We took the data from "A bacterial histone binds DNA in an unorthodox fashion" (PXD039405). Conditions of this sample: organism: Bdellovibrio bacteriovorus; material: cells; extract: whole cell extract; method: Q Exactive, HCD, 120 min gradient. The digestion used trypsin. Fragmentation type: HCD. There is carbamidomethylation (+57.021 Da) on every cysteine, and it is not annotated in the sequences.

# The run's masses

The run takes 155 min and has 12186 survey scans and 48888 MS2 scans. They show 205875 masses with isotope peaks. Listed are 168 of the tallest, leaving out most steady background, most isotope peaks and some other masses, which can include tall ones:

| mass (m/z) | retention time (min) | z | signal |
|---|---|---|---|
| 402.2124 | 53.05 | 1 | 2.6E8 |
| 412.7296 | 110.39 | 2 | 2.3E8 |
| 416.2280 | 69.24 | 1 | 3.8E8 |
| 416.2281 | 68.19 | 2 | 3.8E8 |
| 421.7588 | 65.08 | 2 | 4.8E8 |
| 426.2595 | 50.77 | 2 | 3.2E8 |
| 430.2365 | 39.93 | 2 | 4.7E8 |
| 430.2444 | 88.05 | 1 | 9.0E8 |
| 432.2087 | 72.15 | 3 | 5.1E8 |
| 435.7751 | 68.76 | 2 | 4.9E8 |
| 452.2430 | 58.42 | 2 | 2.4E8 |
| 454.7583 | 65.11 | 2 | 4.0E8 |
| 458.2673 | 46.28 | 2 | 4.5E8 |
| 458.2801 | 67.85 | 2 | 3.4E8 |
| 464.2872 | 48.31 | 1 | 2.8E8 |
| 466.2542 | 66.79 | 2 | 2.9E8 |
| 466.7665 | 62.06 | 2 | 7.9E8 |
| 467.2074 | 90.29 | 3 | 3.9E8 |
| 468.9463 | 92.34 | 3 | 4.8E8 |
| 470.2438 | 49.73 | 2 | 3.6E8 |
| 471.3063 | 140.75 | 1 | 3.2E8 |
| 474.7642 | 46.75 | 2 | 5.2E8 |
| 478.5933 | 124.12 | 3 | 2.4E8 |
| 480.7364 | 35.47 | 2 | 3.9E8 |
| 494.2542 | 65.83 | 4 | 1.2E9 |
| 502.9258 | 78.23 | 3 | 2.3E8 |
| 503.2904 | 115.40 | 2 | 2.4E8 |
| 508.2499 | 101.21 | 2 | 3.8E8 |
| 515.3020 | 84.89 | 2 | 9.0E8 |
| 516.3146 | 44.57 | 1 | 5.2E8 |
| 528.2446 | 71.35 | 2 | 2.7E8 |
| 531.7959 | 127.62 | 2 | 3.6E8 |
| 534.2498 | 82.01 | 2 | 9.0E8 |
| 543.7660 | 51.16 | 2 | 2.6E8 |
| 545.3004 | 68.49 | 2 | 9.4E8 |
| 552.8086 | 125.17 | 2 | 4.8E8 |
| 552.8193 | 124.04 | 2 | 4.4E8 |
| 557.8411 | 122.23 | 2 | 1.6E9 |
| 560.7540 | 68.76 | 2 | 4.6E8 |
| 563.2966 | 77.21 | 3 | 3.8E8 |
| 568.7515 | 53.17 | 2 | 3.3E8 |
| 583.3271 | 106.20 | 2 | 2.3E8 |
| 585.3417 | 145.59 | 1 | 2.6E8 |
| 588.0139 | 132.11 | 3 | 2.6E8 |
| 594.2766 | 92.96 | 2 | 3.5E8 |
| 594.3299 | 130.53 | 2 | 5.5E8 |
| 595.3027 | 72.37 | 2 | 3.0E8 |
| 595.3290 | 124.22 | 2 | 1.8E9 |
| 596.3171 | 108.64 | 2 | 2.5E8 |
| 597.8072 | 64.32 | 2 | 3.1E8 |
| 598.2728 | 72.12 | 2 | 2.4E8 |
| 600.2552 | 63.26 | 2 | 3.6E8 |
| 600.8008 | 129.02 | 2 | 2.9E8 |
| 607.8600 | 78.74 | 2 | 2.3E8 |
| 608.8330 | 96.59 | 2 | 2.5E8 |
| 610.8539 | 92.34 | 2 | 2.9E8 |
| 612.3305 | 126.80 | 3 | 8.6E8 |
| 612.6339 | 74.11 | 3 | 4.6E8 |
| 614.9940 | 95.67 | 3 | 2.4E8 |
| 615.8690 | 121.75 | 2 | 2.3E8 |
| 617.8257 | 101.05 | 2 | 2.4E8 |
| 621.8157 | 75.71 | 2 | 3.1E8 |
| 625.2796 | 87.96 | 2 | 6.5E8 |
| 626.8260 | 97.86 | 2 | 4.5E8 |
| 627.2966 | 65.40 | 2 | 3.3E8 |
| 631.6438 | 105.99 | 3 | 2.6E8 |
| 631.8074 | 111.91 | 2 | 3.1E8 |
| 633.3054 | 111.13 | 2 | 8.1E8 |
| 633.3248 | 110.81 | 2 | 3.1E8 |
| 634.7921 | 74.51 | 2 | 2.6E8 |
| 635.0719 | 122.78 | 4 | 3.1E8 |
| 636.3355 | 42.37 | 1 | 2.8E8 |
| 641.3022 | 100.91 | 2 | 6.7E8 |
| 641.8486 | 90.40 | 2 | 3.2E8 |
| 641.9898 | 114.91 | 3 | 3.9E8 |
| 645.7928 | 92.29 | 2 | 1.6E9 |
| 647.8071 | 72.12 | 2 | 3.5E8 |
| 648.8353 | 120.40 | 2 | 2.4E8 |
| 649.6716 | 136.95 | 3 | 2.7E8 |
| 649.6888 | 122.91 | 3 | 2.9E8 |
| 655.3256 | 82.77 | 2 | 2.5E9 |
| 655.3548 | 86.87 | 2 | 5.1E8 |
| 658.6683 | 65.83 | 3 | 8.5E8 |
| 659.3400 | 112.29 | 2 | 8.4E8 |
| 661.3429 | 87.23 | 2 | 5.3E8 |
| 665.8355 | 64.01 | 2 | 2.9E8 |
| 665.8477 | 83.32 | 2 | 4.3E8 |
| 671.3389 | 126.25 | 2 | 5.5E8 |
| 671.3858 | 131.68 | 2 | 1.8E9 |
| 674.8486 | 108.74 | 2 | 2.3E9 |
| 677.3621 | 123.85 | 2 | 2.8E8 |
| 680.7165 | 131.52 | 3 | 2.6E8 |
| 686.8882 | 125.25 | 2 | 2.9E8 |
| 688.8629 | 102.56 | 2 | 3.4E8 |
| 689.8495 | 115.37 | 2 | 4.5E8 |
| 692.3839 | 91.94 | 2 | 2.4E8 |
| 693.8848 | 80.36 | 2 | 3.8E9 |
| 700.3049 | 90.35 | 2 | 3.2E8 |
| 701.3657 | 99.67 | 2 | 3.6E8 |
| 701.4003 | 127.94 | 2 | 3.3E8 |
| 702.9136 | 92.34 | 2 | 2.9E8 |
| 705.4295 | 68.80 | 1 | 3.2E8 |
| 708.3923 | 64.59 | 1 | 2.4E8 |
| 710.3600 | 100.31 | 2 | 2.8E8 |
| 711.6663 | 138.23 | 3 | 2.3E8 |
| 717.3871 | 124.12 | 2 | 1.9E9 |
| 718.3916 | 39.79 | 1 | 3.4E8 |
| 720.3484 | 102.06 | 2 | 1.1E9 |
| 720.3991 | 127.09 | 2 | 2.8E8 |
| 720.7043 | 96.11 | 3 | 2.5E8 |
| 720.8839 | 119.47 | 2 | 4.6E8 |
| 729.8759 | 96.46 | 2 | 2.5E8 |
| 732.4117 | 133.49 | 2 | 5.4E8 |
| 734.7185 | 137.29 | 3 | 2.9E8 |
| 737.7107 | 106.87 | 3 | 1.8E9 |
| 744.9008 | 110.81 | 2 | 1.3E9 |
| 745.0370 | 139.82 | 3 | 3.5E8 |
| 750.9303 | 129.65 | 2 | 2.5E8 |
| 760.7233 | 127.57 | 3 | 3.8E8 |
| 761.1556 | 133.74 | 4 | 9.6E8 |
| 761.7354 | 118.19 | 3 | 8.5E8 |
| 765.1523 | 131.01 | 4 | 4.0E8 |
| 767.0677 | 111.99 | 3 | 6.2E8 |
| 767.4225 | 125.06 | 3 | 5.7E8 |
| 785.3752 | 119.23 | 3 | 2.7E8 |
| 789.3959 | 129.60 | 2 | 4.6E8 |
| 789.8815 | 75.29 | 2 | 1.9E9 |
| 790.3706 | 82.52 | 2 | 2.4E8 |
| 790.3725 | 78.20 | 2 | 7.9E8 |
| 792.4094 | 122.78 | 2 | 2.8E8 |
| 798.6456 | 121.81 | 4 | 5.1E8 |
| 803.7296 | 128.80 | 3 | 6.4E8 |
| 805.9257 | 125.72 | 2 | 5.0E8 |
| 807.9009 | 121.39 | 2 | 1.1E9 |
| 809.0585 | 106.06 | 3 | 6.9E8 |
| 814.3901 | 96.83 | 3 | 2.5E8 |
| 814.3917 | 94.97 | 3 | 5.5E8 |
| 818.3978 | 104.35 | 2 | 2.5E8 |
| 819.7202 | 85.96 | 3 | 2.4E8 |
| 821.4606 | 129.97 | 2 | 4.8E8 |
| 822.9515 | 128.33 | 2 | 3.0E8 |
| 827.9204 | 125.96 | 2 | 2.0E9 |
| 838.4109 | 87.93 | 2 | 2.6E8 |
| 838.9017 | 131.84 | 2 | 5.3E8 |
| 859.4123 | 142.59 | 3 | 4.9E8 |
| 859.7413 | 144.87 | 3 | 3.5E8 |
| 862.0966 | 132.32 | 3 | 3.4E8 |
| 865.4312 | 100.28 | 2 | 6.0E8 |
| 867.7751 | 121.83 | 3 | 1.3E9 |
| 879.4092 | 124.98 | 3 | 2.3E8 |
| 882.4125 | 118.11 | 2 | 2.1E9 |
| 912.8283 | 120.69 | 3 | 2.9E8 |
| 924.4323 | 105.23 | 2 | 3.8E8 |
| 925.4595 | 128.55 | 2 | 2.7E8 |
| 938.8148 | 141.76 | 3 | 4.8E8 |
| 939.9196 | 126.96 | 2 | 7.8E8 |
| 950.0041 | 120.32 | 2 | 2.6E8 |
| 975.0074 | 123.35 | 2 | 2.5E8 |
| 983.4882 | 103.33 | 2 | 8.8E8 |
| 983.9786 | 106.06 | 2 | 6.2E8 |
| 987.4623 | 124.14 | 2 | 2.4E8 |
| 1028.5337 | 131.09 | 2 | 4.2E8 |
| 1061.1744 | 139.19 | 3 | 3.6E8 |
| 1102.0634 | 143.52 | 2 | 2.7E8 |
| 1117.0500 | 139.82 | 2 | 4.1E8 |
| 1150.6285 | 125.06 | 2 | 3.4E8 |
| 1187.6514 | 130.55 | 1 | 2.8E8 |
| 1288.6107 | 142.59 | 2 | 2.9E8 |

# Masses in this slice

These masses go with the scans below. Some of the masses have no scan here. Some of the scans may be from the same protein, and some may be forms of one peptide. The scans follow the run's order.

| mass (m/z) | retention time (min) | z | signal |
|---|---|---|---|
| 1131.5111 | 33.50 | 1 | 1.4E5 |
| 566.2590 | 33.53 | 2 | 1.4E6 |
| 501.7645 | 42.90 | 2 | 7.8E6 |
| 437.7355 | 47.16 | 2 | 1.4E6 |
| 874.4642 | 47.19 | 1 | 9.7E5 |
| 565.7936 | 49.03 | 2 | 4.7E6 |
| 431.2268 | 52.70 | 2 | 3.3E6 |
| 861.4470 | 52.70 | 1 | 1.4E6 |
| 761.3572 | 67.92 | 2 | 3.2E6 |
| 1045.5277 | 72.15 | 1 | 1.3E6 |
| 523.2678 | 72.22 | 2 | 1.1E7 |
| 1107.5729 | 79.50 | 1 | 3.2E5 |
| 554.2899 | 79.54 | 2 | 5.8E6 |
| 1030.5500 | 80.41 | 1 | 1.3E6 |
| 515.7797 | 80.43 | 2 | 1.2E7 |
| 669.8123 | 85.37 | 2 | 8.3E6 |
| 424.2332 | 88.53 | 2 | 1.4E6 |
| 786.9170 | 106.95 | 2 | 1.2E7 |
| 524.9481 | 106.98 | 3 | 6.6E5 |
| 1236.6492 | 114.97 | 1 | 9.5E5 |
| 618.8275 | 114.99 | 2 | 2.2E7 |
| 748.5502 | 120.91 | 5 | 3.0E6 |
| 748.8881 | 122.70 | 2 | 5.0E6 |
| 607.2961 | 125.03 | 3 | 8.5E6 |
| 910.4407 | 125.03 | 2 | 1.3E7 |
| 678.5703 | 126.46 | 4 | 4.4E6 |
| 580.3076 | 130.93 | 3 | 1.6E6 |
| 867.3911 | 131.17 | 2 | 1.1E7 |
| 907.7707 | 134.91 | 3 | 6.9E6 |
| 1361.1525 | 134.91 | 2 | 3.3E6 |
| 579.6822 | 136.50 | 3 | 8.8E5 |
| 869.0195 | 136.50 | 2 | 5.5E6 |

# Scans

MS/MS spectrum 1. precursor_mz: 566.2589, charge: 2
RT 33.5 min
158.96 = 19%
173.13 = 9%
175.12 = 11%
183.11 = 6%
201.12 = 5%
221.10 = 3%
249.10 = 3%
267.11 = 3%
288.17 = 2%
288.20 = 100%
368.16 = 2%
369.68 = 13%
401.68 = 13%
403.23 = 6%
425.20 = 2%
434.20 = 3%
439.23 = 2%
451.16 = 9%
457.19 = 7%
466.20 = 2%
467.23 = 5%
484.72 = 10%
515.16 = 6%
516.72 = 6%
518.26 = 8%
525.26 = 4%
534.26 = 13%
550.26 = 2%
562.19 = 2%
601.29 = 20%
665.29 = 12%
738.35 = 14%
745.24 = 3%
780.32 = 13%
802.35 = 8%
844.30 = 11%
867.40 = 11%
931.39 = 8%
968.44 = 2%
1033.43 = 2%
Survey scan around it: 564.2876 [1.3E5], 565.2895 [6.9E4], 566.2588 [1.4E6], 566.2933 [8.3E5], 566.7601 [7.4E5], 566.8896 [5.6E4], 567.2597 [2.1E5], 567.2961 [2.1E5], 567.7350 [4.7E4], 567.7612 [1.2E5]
Top hit: VTEHM[+15.9949]DDIR
Est. probability: 99%
Protein: Cysteine--tRNA ligase (cysS, Q6MKR7)
Labelled peaks: 175.12 (y1) | 288.20 (y2) | 403.23 (y3) | 518.26 (y4) | 665.29 (y5) | 802.35 (y6) | 401.68 (y6^2) | 931.39 (y7) | 466.20 (y7^2) | 516.72 (y8^2) | 201.12 (b2) | 467.23 (b4) | 601.29 (y5-CH4SO) | 738.35 (y6-CH4SO) | 369.68 (y6-CH4SO^2) | 867.40 (y7-CH4SO) | 434.20 (y7-CH4SO^2) | 457.19 (y7-H2O^2) | 968.44 (y8-CH4SO) | 484.72 (y8-CH4SO^2) | 183.11 (b2-H2O) | 550.26 (b5-CH4SO) | 780.32 (b7-CH4SO) | 173.13 (a2) | 439.23 (a4) | 534.26 (parent-CH4SO^2) | 249.10 (internal EH-H2O) | 267.11 (internal EH) | 368.16 (internal TEH) | 515.16 (internal HM[+15.9949]DD)

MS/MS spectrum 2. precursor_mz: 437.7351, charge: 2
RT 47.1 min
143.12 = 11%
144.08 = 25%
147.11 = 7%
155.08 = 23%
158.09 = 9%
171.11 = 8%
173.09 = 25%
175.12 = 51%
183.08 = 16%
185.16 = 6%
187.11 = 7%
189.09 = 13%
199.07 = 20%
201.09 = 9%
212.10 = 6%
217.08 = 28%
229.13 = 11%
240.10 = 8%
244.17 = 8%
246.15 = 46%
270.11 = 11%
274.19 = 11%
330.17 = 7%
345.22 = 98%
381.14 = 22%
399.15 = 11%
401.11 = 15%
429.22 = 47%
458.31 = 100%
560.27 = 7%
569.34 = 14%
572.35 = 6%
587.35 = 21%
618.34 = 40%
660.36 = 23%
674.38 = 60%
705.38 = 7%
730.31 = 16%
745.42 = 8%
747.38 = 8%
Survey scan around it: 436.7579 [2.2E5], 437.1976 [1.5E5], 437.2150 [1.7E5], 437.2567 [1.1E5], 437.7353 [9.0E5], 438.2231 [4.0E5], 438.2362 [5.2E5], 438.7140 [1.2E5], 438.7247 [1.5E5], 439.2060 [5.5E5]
Top hit: EASELVAR
Est. probability: 99%
Protein: arsenite-transporting ATPase (Bd3763, Q6MH02)
Labelled peaks: 175.12 (y1) | 246.15 (y2) | 345.22 (y3) | 458.31 (y4) | 587.35 (y5) | 674.38 (y6) | 745.42 (y7) | 201.09 (b2) | 158.09 (y1-NH3) | 229.13 (y2-NH3) | 569.34 (y5-H2O) | 183.08 (b2-H2O) | 270.11 (b3-H2O) | 399.15 (b4-H2O) | 173.09 (a2) | 429.22 (parent-NH3^2) | 143.12 (internal VA-CO) | 171.11 (internal VA) | 189.09 (internal SE-CO) | 199.07 (internal SE-H2O) | 217.08 (internal SE) | 330.17 (internal SEL)

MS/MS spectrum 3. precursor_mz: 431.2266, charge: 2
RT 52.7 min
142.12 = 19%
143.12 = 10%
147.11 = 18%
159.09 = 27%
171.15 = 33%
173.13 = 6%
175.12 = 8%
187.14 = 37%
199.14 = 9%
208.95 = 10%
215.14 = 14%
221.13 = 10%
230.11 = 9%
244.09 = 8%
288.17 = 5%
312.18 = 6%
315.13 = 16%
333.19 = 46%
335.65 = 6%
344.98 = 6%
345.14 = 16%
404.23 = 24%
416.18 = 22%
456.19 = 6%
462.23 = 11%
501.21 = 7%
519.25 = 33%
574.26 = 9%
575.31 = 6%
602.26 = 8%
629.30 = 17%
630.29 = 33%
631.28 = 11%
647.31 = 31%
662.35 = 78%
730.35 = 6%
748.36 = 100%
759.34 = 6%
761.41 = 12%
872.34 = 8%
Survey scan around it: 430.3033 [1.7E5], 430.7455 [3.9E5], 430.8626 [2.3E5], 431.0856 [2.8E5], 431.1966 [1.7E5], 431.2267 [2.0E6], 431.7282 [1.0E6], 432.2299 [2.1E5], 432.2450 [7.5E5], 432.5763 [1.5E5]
Top hit: ITQDAWK
Est. probability: 99%
Protein: Cysteine--tRNA ligase (cysS, Q6MKR7)
Labelled peaks: 147.11 (y1) | 333.19 (y2) | 404.23 (y3) | 519.25 (y4) | 647.31 (y5) | 748.36 (y6) | 215.14 (b2) | 629.30 (y5-H2O) | 630.29 (y5-NH3) | 730.35 (y6-H2O) | 187.14 (a2) | 230.11 (internal TQ) | 244.09 (internal QD) | 315.13 (internal QDA) | 345.14 (internal TQD) | 416.18 (internal TQDA) | 501.21 (internal QDAW) | 159.09 (Imm-W)

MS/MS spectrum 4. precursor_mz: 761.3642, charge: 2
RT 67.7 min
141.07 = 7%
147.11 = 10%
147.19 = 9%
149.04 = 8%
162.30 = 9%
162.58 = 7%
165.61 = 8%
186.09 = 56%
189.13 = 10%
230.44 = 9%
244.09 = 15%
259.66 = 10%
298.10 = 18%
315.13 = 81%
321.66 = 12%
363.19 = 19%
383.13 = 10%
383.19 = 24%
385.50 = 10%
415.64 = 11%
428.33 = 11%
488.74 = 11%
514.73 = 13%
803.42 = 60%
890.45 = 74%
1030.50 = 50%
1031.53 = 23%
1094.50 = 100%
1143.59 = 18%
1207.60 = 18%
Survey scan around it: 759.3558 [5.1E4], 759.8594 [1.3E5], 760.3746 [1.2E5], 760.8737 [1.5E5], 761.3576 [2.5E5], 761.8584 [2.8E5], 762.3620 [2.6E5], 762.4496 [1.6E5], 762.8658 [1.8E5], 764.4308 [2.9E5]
Top hit: ANELGM[+15.9949]SPTELSEK
Est. probability: 90%
Protein: Cysteine--tRNA ligase (cysS, Q6MKR7)
Labelled peaks: 147.11 (y1) | 363.19 (y3) | 803.42 (y7) | 890.45 (y8) | 1094.50 (y10) | 1207.60 (y11) | 186.09 (b2) | 315.13 (b3) | 1030.50 (y10-CH4SO) | 1143.59 (y11-CH4SO) | 298.10 (b3-NH3) | 244.09 (internal NE)

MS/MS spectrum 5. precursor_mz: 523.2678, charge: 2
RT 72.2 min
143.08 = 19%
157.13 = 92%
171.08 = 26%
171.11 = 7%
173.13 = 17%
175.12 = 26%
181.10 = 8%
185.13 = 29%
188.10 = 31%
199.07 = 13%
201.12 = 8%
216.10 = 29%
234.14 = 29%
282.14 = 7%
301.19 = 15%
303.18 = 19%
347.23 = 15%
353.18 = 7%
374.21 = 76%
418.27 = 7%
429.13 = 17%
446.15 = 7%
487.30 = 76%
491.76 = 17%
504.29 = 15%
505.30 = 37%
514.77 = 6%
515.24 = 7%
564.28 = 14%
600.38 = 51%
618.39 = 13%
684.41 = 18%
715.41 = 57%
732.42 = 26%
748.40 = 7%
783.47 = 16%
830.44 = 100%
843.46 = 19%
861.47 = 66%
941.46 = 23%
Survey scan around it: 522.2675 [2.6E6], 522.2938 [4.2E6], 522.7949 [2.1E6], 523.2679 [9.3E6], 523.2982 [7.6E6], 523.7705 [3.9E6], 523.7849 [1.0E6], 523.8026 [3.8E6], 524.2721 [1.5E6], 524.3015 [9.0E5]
Top hit: NTDDLLAGAR
Est. probability: 99%
Protein: Cysteine--tRNA ligase (cysS, Q6MKR7)
Labelled peaks: 175.12 (y1) | 303.18 (y3) | 374.21 (y4) | 487.30 (y5) | 600.38 (y6) | 715.41 (y7) | 830.44 (y8) | 216.10 (b2) | 446.15 (b4) | 199.07 (b2-NH3) | 429.13 (b4-NH3) | 188.10 (a2) | 157.13 (internal LA-CO) | 185.13 (internal LA)

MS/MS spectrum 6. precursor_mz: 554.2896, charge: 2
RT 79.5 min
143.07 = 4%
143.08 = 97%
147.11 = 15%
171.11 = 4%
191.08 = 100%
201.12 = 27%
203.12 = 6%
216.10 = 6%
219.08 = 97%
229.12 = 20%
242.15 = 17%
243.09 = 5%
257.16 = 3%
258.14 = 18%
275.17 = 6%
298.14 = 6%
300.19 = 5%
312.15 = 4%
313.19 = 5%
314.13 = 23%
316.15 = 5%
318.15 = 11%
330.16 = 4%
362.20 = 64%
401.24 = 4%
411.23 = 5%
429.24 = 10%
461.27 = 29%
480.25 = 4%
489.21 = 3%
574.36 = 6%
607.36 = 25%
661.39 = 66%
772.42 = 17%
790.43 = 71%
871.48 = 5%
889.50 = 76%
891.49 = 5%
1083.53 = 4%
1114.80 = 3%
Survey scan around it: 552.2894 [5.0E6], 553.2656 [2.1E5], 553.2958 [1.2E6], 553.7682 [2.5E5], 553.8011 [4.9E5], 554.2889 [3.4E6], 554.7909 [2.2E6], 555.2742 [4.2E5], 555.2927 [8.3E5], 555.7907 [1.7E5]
Top hit: SMVESLVSQK
Est. probability: 99%
Protein: Cysteine--tRNA ligase (cysS, Q6MKR7)
Labelled peaks: 147.11 (y1) | 275.17 (y2) | 362.20 (y3) | 461.27 (y4) | 574.36 (y5) | 661.39 (y6) | 790.43 (y7) | 889.50 (y8) | 219.08 (b2) | 318.15 (b3) | 257.16 (y2-H2O) | 258.14 (y2-NH3) | 772.42 (y7-H2O) | 871.48 (y8-H2O) | 191.08 (a2) | 201.12 (internal SL) | 216.10 (internal SQ) | 229.12 (internal VE) | 298.14 (internal VES-H2O) | 300.19 (internal SLV) | 312.15 (internal ESL-H2O) | 316.15 (internal VES) | 330.16 (internal ESL) | 429.24 (internal VESL)

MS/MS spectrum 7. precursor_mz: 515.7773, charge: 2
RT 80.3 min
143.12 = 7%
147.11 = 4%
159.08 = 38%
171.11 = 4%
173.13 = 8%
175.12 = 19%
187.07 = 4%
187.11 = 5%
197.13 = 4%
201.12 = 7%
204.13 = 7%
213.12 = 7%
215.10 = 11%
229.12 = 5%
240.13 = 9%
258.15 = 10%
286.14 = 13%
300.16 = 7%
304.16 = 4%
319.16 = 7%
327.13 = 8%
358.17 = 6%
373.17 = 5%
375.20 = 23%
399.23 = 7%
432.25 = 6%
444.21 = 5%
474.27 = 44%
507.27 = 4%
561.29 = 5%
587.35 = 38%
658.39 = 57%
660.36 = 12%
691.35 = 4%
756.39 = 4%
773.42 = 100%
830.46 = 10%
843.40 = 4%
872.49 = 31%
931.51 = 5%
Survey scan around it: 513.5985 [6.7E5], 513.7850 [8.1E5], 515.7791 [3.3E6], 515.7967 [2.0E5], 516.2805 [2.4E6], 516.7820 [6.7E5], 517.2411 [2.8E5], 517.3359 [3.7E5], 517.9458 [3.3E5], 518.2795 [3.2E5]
Top hit: SAVDALVAER
Est. probability: 90%
Protein: Cysteine--tRNA ligase (cysS, Q6MKR7)
Labelled peaks: 175.12 (y1) | 304.16 (y2) | 375.20 (y3) | 474.27 (y4) | 587.35 (y5) | 658.39 (y6) | 773.42 (y7) | 872.49 (y8) | 159.08 (b2) | 258.15 (b3) | 373.17 (b4) | 444.21 (b5) | 358.17 (y3-NH3) | 756.39 (y7-NH3) | 240.13 (b3-H2O) | 507.27 (parent-NH3^2) | 143.12 (internal AV-CO) | 171.11 (internal AV) | 187.07 (internal DA) | 187.11 (internal VD-CO) | 215.10 (internal VD) | 286.14 (internal AVD) | 300.16 (internal DAL) | 399.23 (internal VDAL)

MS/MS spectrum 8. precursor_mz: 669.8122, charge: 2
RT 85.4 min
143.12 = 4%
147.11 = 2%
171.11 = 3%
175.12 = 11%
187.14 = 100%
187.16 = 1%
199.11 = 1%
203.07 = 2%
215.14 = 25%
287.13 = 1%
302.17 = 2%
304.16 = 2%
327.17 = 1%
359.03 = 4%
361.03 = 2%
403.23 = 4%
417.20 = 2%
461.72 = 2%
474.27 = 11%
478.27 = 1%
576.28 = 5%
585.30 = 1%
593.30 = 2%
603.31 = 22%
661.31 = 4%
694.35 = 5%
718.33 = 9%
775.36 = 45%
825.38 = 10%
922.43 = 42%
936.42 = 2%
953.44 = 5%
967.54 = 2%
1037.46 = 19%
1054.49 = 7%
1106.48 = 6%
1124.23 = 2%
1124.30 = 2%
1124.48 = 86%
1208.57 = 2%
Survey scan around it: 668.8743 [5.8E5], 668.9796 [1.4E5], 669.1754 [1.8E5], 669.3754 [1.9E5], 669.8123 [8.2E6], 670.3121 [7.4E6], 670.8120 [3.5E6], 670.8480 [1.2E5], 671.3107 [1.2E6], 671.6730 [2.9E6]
Top hit: TLSDFGDEAVER
Est. probability: 99%
Protein: Cysteine--tRNA ligase (cysS, Q6MKR7)
Labelled peaks: 175.12 (y1) | 304.16 (y2) | 403.23 (y3) | 474.27 (y4) | 603.31 (y5) | 718.33 (y6) | 775.36 (y7) | 922.43 (y8) | 461.72 (y8^2) | 1037.46 (y9) | 1124.48 (y10) | 215.14 (b2) | 302.17 (b3) | 417.20 (b4) | 585.30 (y5-H2O) | 1106.48 (y10-H2O) | 187.14 (a2) | 143.12 (internal AV-CO) | 171.11 (internal AV) | 203.07 (internal SD)
Likely interfering peptide: MGPTQMTDSMIK, 2+, precursor 670.31. Ions: 147.11 (y1) | 478.27 (y4) | 593.30 (y5) | 694.35 (y6) | 825.38 (y7) | 953.44 (y8) | 1054.49 (y9) | 1208.57 (y11)

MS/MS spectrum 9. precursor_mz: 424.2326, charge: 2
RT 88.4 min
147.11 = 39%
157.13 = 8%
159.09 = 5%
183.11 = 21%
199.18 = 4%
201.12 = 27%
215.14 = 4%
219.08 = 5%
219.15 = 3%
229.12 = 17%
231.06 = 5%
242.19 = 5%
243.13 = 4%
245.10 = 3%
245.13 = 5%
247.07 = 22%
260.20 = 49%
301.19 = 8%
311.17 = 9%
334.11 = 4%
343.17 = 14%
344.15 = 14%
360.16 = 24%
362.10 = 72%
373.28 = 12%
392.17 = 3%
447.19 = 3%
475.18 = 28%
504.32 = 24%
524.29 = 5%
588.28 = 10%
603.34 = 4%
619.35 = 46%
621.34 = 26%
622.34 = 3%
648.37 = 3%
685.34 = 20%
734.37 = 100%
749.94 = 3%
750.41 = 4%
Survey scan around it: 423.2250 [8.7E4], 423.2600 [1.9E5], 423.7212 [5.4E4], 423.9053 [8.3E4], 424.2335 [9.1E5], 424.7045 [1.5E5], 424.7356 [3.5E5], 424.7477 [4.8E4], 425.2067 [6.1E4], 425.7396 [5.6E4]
Top hit: LDDMLLK
Est. probability: 98%
Protein: Cysteine--tRNA ligase (cysS, Q6MKR7)
Labelled peaks: 147.11 (y1) | 260.20 (y2) | 373.28 (y3) | 504.32 (y4) | 619.35 (y5) | 734.37 (y6) | 229.12 (b2) | 344.15 (b3) | 475.18 (b4) | 242.19 (y2-H2O) | 201.12 (a2) | 447.19 (a4) | 219.08 (internal DM-CO) | 231.06 (internal DD) | 245.13 (internal ML) | 247.07 (internal DM) | 360.16 (internal DML) | 362.10 (internal DDM)

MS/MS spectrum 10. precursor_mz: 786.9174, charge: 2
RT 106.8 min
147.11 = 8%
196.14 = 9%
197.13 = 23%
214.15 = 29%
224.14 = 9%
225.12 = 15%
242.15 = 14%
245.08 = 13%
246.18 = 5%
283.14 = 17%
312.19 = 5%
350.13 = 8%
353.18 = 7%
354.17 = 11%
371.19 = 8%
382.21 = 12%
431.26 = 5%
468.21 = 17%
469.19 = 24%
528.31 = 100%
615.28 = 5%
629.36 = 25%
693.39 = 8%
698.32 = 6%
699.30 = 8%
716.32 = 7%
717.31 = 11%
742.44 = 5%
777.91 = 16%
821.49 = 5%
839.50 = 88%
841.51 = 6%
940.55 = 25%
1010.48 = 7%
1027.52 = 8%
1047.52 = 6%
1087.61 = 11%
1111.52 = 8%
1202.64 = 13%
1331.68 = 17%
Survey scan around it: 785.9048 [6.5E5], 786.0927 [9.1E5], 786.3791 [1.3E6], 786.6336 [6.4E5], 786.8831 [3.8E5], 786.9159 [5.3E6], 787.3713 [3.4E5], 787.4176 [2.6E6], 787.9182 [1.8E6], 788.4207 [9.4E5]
Top hit: QLEDFTPLTPGQVK
Est. probability: 99%
Protein: Cysteine--tRNA ligase (cysS, Q6MKR7)
Labelled peaks: 147.11 (y1) | 246.18 (y2) | 431.26 (y4) | 528.31 (y5) | 629.36 (y6) | 742.44 (y7) | 839.50 (y8) | 940.55 (y9) | 1087.61 (y10) | 1202.64 (y11) | 1331.68 (y12) | 242.15 (b2) | 371.19 (b3) | 821.49 (y8-H2O) | 224.14 (b2-H2O) | 225.12 (b2-NH3) | 353.18 (b3-H2O) | 354.17 (b3-NH3) | 468.21 (b4-H2O) | 469.19 (b4-NH3) | 615.28 (b5-H2O) | 716.32 (b6-H2O) | 717.31 (b6-NH3) | 214.15 (a2) | 777.91 (parent-H2O^2) | 245.08 (internal ED) | 283.14 (internal PGQ) | 312.19 (internal TPL) | 382.21 (internal PGQV)

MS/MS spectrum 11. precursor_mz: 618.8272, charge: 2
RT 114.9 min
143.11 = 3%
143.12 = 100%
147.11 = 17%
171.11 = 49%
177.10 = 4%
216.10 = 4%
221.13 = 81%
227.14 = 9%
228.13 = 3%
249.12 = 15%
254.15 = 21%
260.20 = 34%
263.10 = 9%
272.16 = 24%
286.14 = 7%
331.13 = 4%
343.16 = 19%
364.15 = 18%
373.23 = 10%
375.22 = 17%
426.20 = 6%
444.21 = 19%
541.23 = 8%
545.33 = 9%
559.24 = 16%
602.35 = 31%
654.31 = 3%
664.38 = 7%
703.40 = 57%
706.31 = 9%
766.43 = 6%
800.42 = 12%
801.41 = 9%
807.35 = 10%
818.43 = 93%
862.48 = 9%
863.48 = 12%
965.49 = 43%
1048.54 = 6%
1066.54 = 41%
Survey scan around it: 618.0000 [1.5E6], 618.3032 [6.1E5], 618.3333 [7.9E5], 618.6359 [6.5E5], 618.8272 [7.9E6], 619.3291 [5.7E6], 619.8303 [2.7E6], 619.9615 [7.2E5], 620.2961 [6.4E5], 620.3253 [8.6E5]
Top hit: GITFDTGGLDIK
Est. probability: 90%
Labelled peaks: 147.11 (y1) | 260.20 (y2) | 375.22 (y3) | 545.33 (y5) | 602.35 (y6) | 703.40 (y7) | 818.43 (y8) | 965.49 (y9) | 1066.54 (y10) | 171.11 (b2) | 272.16 (b3) | 800.42 (y8-H2O) | 1048.54 (y10-H2O) | 254.15 (b3-H2O) | 143.12 (a2) | 216.10 (internal TGG) | 221.13 (internal TF-CO) | 228.13 (internal GGL) | 249.12 (internal TF) | 263.10 (internal FD) | 286.14 (internal GLD) | 331.13 (internal DTGG) | 343.16 (internal GGLD) | 364.15 (internal TFD)

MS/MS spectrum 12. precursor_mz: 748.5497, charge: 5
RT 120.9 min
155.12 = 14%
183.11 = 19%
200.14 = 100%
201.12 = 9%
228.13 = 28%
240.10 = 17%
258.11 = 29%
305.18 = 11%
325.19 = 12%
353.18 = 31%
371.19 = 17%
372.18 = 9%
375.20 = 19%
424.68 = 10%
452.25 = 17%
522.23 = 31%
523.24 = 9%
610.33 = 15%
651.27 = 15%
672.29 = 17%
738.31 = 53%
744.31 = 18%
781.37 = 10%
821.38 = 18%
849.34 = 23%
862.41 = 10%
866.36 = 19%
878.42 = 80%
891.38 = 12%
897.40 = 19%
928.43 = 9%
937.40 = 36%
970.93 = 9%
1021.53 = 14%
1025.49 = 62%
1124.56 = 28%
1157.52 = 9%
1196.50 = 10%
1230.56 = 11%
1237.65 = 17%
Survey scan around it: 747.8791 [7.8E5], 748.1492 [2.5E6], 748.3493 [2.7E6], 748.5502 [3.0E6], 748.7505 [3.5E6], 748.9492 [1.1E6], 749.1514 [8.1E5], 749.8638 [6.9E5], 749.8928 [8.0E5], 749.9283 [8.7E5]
Top hit: NLFGDQIDIHGGGMDLIFPHHENEIAQSEGCTGK with an M+2 precursor
Est. probability: 90%
Protein: Cysteine--tRNA ligase (cysS, Q6MKR7)
Labelled peaks: 305.18 (y3) | 522.23 (y5) | 651.27 (y6) | 738.31 (y7) | 866.36 (y8) | 937.40 (y9) | 897.40 (y16^2) | 970.93 (y17^2) | 228.13 (b2) | 375.20 (b3) | 849.34 (y8-NH3) | 424.68 (y8-H2O^2) | 200.14 (a2) | 372.18 (internal PHH) | 744.31 (internal PHHENE)

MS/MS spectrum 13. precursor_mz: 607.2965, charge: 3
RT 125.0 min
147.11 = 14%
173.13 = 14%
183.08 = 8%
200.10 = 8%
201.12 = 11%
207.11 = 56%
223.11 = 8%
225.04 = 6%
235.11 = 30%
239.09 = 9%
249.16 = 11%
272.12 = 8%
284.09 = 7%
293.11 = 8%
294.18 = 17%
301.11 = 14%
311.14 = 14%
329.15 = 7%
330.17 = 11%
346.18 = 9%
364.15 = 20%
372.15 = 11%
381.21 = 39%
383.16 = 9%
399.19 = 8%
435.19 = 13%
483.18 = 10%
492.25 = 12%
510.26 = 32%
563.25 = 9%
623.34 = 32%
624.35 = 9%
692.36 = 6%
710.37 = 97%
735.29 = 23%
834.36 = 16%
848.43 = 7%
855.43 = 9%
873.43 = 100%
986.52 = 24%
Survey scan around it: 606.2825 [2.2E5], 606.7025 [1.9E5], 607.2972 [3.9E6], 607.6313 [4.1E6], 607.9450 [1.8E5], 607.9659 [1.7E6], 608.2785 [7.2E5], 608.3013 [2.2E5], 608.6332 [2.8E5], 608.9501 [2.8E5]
Top hit: AYEAQGDVLYSIESFK
Est. probability: 99%
Protein: Cysteine--tRNA ligase (cysS, Q6MKR7)
Labelled peaks: 147.11 (y1) | 294.18 (y2) | 381.21 (y3) | 510.26 (y4) | 623.34 (y5) | 710.37 (y6) | 873.43 (y7) | 986.52 (y8) | 235.11 (b2) | 364.15 (b3) | 435.19 (b4) | 563.25 (b5) | 735.29 (b7) | 834.36 (b8) | 492.25 (y4-H2O) | 692.36 (y6-H2O) | 855.43 (y7-H2O) | 207.11 (a2) | 173.13 (internal SI-CO) | 200.10 (internal AQ) | 201.12 (internal SI) | 272.12 (internal GDV) | 293.11 (internal YE) | 301.11 (internal QGD) | 311.14 (internal EAQ-H2O) | 329.15 (internal EAQ) | 330.17 (internal SIE) | 372.15 (internal AQGD)

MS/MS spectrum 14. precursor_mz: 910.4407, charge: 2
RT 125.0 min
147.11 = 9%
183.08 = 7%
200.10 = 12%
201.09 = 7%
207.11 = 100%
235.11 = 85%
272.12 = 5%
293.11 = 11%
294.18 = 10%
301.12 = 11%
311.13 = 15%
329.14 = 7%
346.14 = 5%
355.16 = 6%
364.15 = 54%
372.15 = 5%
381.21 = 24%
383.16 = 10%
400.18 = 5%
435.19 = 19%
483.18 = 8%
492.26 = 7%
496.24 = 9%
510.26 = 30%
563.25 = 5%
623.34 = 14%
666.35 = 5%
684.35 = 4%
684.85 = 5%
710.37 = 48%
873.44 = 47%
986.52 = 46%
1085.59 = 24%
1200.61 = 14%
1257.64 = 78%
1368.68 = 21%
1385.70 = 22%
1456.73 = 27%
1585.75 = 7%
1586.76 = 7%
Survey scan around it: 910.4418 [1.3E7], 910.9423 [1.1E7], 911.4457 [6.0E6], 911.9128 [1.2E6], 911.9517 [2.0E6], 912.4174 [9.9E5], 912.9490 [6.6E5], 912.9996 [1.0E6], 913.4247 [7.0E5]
The same neutral mass as scan 13, at another charge and at about the same time. Shared peaks include scan 13's y1, y2, y3, y4, y5, y6, y7 and y8.
Top hit: AYEAQGDVLYSIESFK
Est. probability: 99%
Protein: Cysteine--tRNA ligase (cysS, Q6MKR7)
Labelled peaks: 147.11 (y1) | 294.18 (y2) | 381.21 (y3) | 510.26 (y4) | 623.34 (y5) | 710.37 (y6) | 873.44 (y7) | 986.52 (y8) | 1085.59 (y9) | 1200.61 (y10) | 1257.64 (y11) | 1385.70 (y12) | 1456.73 (y13) | 235.11 (b2) | 364.15 (b3) | 435.19 (b4) | 563.25 (b5) | 1368.68 (y12-NH3) | 684.35 (y12-H2O^2) | 346.14 (b3-H2O) | 207.11 (a2) | 183.08 (internal EA-H2O) | 200.10 (internal AQ) | 201.09 (internal EA) | 272.12 (internal GDV) | 293.11 (internal YE) | 301.12 (internal QGD) | 311.13 (internal EAQ-H2O) | 329.14 (internal EAQ) | 372.15 (internal AQGD) | 400.18 (internal QGDV) | 684.85 (y12-H2O^2 M+1)

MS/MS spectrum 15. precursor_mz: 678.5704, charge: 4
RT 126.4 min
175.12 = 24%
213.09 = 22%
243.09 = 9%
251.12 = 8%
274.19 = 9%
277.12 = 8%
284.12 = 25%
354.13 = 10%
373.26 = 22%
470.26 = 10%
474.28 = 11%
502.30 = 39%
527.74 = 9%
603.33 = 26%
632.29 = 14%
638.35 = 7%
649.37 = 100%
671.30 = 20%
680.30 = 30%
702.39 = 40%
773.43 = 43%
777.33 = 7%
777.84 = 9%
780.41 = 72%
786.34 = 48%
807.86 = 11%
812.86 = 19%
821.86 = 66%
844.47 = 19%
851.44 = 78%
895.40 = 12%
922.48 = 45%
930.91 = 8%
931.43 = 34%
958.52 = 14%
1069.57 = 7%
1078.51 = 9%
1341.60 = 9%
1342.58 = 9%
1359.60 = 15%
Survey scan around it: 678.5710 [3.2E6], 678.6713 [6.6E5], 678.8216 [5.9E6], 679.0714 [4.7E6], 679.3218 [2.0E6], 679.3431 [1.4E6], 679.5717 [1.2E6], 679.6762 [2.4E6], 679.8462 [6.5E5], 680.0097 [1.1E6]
Top hit: KVEEAMNHDFGTPDAFAAMFEVVR
Est. probability: 99%
Protein: Cysteine--tRNA ligase (cysS, Q6MKR7)
Labelled peaks: 175.12 (y1) | 274.19 (y2) | 373.26 (y3) | 502.30 (y4) | 649.37 (y5) | 780.41 (y6) | 851.44 (y7) | 922.48 (y8) | 527.74 (b9^2) | 1359.60 (b12) | 680.30 (b12^2) | 786.34 (b14^2) | 821.86 (b15^2) | 895.40 (b16^2) | 930.91 (b17^2) | 1341.60 (b12-H2O) | 1342.58 (b12-NH3) | 777.33 (b14-H2O^2) | 777.84 (b14-NH3^2) | 812.86 (b15-H2O^2) | 213.09 (internal PD) | 277.12 (internal FE) | 284.12 (internal PDA)

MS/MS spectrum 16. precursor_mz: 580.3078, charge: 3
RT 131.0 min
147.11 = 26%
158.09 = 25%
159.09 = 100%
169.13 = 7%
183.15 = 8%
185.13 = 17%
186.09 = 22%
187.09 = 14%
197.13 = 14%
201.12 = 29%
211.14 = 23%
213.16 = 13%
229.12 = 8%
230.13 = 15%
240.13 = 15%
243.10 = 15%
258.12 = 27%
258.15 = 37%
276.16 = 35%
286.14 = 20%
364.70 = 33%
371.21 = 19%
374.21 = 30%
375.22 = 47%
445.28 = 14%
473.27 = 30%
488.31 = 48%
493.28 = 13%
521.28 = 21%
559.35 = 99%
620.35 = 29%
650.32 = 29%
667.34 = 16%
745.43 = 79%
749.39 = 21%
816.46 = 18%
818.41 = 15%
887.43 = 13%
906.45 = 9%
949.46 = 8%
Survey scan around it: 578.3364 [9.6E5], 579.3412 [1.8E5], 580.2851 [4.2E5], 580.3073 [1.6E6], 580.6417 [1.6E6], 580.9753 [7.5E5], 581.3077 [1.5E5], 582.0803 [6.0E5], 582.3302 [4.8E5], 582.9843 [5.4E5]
Top hit: VPLYFESSAWALVEK
Est. probability: 99%
Protein: arsenite-transporting ATPase (Bd3763, Q6MH02)
Labelled peaks: 147.11 (y1) | 276.16 (y2) | 375.22 (y3) | 488.31 (y4) | 559.35 (y5) | 745.43 (y6) | 816.46 (y7) | 197.13 (b2) | 473.27 (b4) | 620.35 (b5) | 749.39 (b6) | 258.15 (y2-H2O) | 364.70 (y6-NH3^2) | 818.41 (b7-H2O) | 169.13 (a2) | 445.28 (a4) | 183.15 (internal PL-CO) | 185.13 (internal AL) | 201.12 (internal VE-CO) | 211.14 (internal PL) | 213.16 (internal LV) | 229.12 (internal VE) | 230.13 (internal AW-CO) | 258.12 (internal AW) | 371.21 (internal WAL) | 374.21 (internal PLY) | 521.28 (internal PLYF) | 650.32 (internal PLYFE) | 159.09 (Imm-W)

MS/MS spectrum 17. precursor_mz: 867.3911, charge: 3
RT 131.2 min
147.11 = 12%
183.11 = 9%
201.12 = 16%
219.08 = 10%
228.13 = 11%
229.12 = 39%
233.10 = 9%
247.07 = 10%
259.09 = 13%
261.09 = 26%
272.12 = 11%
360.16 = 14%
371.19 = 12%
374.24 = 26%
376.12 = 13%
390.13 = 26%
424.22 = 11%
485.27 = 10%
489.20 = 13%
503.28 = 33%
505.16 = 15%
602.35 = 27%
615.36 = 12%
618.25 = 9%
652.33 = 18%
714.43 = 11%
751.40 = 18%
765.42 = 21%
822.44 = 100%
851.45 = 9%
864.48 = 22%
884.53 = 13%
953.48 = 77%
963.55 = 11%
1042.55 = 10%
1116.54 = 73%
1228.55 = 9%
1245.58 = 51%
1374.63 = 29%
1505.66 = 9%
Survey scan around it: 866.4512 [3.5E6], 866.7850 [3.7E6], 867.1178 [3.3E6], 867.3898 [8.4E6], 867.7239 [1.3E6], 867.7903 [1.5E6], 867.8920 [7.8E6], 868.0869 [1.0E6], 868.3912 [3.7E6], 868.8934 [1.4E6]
Top hit: VEEAM[+15.9949]NHDFGTPDAFAAMFEVVR with an M+1 precursor
Est. probability: 35%
Other possibilities: none of these (65%)
Protein: Cysteine--tRNA ligase (cysS, Q6MKR7), if the peptide is right
Labelled peaks: 851.45 (y7) | 229.12 (b2) | 485.27 (y4-NH3) | 201.12 (a2)

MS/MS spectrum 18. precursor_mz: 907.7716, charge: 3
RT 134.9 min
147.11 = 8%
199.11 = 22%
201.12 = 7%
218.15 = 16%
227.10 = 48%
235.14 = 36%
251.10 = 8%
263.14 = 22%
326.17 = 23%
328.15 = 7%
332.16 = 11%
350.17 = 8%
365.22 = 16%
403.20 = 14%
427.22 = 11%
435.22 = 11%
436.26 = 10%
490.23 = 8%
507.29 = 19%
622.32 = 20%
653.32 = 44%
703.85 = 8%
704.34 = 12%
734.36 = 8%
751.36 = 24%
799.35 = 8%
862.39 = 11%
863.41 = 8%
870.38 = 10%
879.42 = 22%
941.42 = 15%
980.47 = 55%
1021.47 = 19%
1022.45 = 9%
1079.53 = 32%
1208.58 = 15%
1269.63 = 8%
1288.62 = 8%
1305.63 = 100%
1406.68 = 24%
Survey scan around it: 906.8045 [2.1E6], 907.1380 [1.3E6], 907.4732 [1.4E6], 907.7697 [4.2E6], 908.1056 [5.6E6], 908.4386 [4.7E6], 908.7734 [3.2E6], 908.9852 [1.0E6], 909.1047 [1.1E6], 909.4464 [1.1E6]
Top hit: VYSALSMAESYLTPEVTQEDAAFAK
Est. probability: 99%
Protein: Cysteine--tRNA ligase (cysS, Q6MKR7)
Labelled peaks: 147.11 (y1) | 218.15 (y2) | 365.22 (y3) | 436.26 (y4) | 507.29 (y5) | 622.32 (y6) | 751.36 (y7) | 879.42 (y8) | 980.47 (y9) | 1079.53 (y10) | 1208.58 (y11) | 1305.63 (y12) | 653.32 (y12^2) | 1406.68 (y13) | 703.85 (y13^2) | 263.14 (b2) | 350.17 (b3) | 201.12 (y2-NH3) | 862.39 (y8-NH3) | 1288.62 (y12-NH3) | 332.16 (b3-H2O) | 403.20 (b4-H2O) | 734.36 (b7-H2O) | 1021.47 (b10-H2O) | 235.14 (a2) | 199.11 (internal TP) | 227.10 (internal PE) | 251.10 (internal YS) | 326.17 (internal PEV) | 328.15 (internal TPE) | 427.22 (internal TPEV) | 435.22 (internal YSAL) | 704.34 (y13^2 M+1)

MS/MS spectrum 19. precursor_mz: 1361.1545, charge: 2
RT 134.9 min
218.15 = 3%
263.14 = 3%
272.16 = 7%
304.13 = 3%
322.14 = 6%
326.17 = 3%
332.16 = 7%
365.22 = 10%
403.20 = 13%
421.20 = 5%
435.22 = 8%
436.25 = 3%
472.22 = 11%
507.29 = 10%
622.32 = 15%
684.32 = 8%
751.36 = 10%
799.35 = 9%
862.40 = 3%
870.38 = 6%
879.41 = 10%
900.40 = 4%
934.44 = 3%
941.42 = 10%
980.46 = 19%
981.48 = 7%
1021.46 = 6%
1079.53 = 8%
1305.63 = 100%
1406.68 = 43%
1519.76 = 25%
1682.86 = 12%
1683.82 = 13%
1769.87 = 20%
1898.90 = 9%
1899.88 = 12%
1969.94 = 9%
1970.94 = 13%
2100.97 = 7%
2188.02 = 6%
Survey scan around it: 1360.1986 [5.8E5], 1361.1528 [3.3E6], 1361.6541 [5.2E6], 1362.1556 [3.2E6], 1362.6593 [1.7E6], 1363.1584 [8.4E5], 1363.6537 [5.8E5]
Same neutral mass as scan 18, in a different charge state and at about the same time. The peaks in common include scan 18's y5, y6, y7, y8, y9, y10, y12 and y13.
Top hit: VYSALSMAESYLTPEVTQEDAAFAK
Est. probability: 99%
Protein: Cysteine--tRNA ligase (cysS, Q6MKR7)
Labelled peaks: 218.15 (y2) | 365.22 (y3) | 436.25 (y4) | 507.29 (y5) | 622.32 (y6) | 751.36 (y7) | 879.41 (y8) | 980.46 (y9) | 1079.53 (y10) | 1305.63 (y12) | 1406.68 (y13) | 1519.76 (y14) | 1769.87 (y16) | 1898.90 (y17) | 1969.94 (y18) | 2100.97 (y19) | 2188.02 (y20) | 263.14 (b2) | 421.20 (b4) | 1970.94 (b18) | 862.40 (y8-NH3) | 332.16 (b3-H2O) | 403.20 (b4-H2O) | 934.44 (b9-H2O) | 1021.46 (b10-H2O) | 272.16 (internal SAL) | 304.13 (internal YSA-H2O) | 322.14 (internal YSA) | 326.17 (internal PEV) | 435.22 (internal YSAL) | 684.32 (internal PEVTQE)

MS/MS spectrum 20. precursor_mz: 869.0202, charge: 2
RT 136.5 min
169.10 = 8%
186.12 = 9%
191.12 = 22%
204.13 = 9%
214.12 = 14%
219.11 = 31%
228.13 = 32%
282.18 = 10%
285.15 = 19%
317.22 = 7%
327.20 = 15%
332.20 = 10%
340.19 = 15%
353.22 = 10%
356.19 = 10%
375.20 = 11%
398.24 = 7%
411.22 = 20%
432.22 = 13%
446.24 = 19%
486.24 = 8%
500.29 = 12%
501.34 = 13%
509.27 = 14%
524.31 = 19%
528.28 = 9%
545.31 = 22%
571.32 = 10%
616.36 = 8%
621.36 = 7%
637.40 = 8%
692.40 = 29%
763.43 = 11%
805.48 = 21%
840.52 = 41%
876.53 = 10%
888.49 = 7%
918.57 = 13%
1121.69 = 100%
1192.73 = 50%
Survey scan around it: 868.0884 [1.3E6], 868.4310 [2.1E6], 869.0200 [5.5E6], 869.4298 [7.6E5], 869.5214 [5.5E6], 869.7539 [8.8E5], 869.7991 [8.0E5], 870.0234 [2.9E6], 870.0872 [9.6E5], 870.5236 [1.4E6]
Top hit: AFINVAPALPELAILGK
Est. probability: 99%
Protein: arsenite-transporting ATPase (Bd3763, Q6MH02)
Labelled peaks: 204.13 (y2) | 317.22 (y3) | 501.34 (y5) | 840.52 (y8) | 1121.69 (y11) | 1192.73 (y12) | 219.11 (b2) | 332.20 (b3) | 446.24 (b4) | 545.31 (b5) | 186.12 (y2-H2O) | 637.40 (y13-H2O^2) | 528.28 (b5-NH3) | 191.12 (a2) | 169.10 (internal AP) | 214.12 (internal NV) | 228.13 (internal IN) | 282.18 (internal PAL) | 285.15 (internal NVA) | 327.20 (internal INV) | 340.19 (internal LPE) | 353.22 (internal APAL) | 375.20 (internal FIN) | 398.24 (internal INVA) | 411.22 (internal ALPE) | 524.31 (internal PELAI) | 621.36 (internal PALPEL)

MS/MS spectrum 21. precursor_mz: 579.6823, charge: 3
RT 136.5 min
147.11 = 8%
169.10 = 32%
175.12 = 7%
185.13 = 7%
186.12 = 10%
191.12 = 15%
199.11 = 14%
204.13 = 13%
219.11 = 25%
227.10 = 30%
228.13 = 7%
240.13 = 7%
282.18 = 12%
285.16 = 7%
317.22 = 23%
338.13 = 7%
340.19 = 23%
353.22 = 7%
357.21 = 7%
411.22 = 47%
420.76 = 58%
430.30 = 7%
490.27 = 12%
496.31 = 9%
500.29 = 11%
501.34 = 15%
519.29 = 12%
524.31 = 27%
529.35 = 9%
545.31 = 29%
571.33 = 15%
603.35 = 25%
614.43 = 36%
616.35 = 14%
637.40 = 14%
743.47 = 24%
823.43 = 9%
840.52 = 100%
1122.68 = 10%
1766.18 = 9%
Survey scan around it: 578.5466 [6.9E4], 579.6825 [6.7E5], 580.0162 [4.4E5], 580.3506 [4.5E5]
The same neutral mass as scan 20, in a different charge state and at about the same time. Recurring here: that scan's b2, b5, y2, y3, y5 and y8.
Top hit: AFINVAPALPELAILGK
Est. probability: 99%
Protein: arsenite-transporting ATPase (Bd3763, Q6MH02)
Labelled peaks: 147.11 (y1) | 204.13 (y2) | 317.22 (y3) | 430.30 (y4) | 501.34 (y5) | 614.43 (y6) | 743.47 (y7) | 840.52 (y8) | 420.76 (y8^2) | 219.11 (b2) | 545.31 (b5) | 616.35 (b6) | 186.12 (y2-H2O) | 637.40 (y13-H2O^2) | 191.12 (a2) | 169.10 (internal AP) | 185.13 (internal AL) | 199.11 (internal PE-CO) | 227.10 (internal PE) | 228.13 (internal IN) | 240.13 (internal APA) | 282.18 (internal PAL) | 285.16 (internal NVA) | 340.19 (internal LPE) | 353.22 (internal APAL) | 411.22 (internal ALPE) | 524.31 (internal PELAI)

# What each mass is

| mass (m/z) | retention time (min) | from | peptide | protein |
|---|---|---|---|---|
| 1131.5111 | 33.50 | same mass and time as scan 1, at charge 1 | VTEHM[+15.9949]DDIR | cysS |
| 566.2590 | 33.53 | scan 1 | VTEHM[+15.9949]DDIR | cysS |
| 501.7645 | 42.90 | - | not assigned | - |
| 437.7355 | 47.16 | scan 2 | EASELVAR | arsenite-transporting ATPase (Q6MH02) |
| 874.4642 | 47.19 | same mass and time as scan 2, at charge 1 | EASELVAR | arsenite-transporting ATPase (Q6MH02) |
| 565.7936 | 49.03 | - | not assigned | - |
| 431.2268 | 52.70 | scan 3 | ITQDAWK | cysS |
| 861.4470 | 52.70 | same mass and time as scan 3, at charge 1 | ITQDAWK | cysS |
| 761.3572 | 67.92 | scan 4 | ANELGM[+15.9949]SPTELSEK | cysS |
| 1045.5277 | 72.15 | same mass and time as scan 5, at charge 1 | NTDDLLAGAR | cysS |
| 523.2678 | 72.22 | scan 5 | NTDDLLAGAR | cysS |
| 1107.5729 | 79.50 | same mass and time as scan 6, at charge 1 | SMVESLVSQK | cysS |
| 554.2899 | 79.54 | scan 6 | SMVESLVSQK | cysS |
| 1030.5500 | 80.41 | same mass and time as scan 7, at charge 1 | SAVDALVAER | cysS |
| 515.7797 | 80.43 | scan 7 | SAVDALVAER | cysS |
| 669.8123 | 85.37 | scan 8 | TLSDFGDEAVER | cysS |
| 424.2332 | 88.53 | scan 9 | LDDMLLK | cysS |
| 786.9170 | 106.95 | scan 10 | QLEDFTPLTPGQVK | cysS |
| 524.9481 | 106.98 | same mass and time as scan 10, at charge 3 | QLEDFTPLTPGQVK | cysS |
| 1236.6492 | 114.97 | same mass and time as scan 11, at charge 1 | GITFDTGGLDIK | - |
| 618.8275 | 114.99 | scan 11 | GITFDTGGLDIK | - |
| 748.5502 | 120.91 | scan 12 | NLFGDQIDIHGGGMDLIFPHHENEIAQSEGCTGK with an M+2 precursor | cysS |
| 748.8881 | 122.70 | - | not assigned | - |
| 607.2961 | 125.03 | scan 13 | AYEAQGDVLYSIESFK | cysS |
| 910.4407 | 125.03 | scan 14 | AYEAQGDVLYSIESFK | cysS |
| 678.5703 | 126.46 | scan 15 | KVEEAMNHDFGTPDAFAAMFEVVR | cysS |
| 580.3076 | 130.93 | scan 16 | VPLYFESSAWALVEK | arsenite-transporting ATPase (Q6MH02) |
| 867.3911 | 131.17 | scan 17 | VEEAM[+15.9949]NHDFGTPDAFAAMFEVVR with an M+1 precursor (only a guess) | cysS, if the peptide is right |
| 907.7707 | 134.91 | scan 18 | VYSALSMAESYLTPEVTQEDAAFAK | cysS |
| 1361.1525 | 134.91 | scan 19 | VYSALSMAESYLTPEVTQEDAAFAK | cysS |
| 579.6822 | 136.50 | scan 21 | AFINVAPALPELAILGK | arsenite-transporting ATPase (Q6MH02) |
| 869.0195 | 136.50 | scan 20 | AFINVAPALPELAILGK | arsenite-transporting ATPase (Q6MH02) |

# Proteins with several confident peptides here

- Scans 1, 3, 4, 5, 6, 7, 8, 9, 10, 12, 13, 14, 15, 18 and 19: 13 peptides of Cysteine--tRNA ligase (cysS, Q6MKR7). These scans cover residues 11-24, 78-91, 114-132, 134-149, 158-167, 214-247, 299-310, 318-373, 421-427 and 434-443 of its 482 residues. Scan 17 may belong here too.
- Scans 2, 16, 20 and 21: 3 peptides of arsenite-transporting ATPase (Bd3763, Q6MH02). These scans cover residues 118-134, 212-219 and 286-300 of its 306 residues.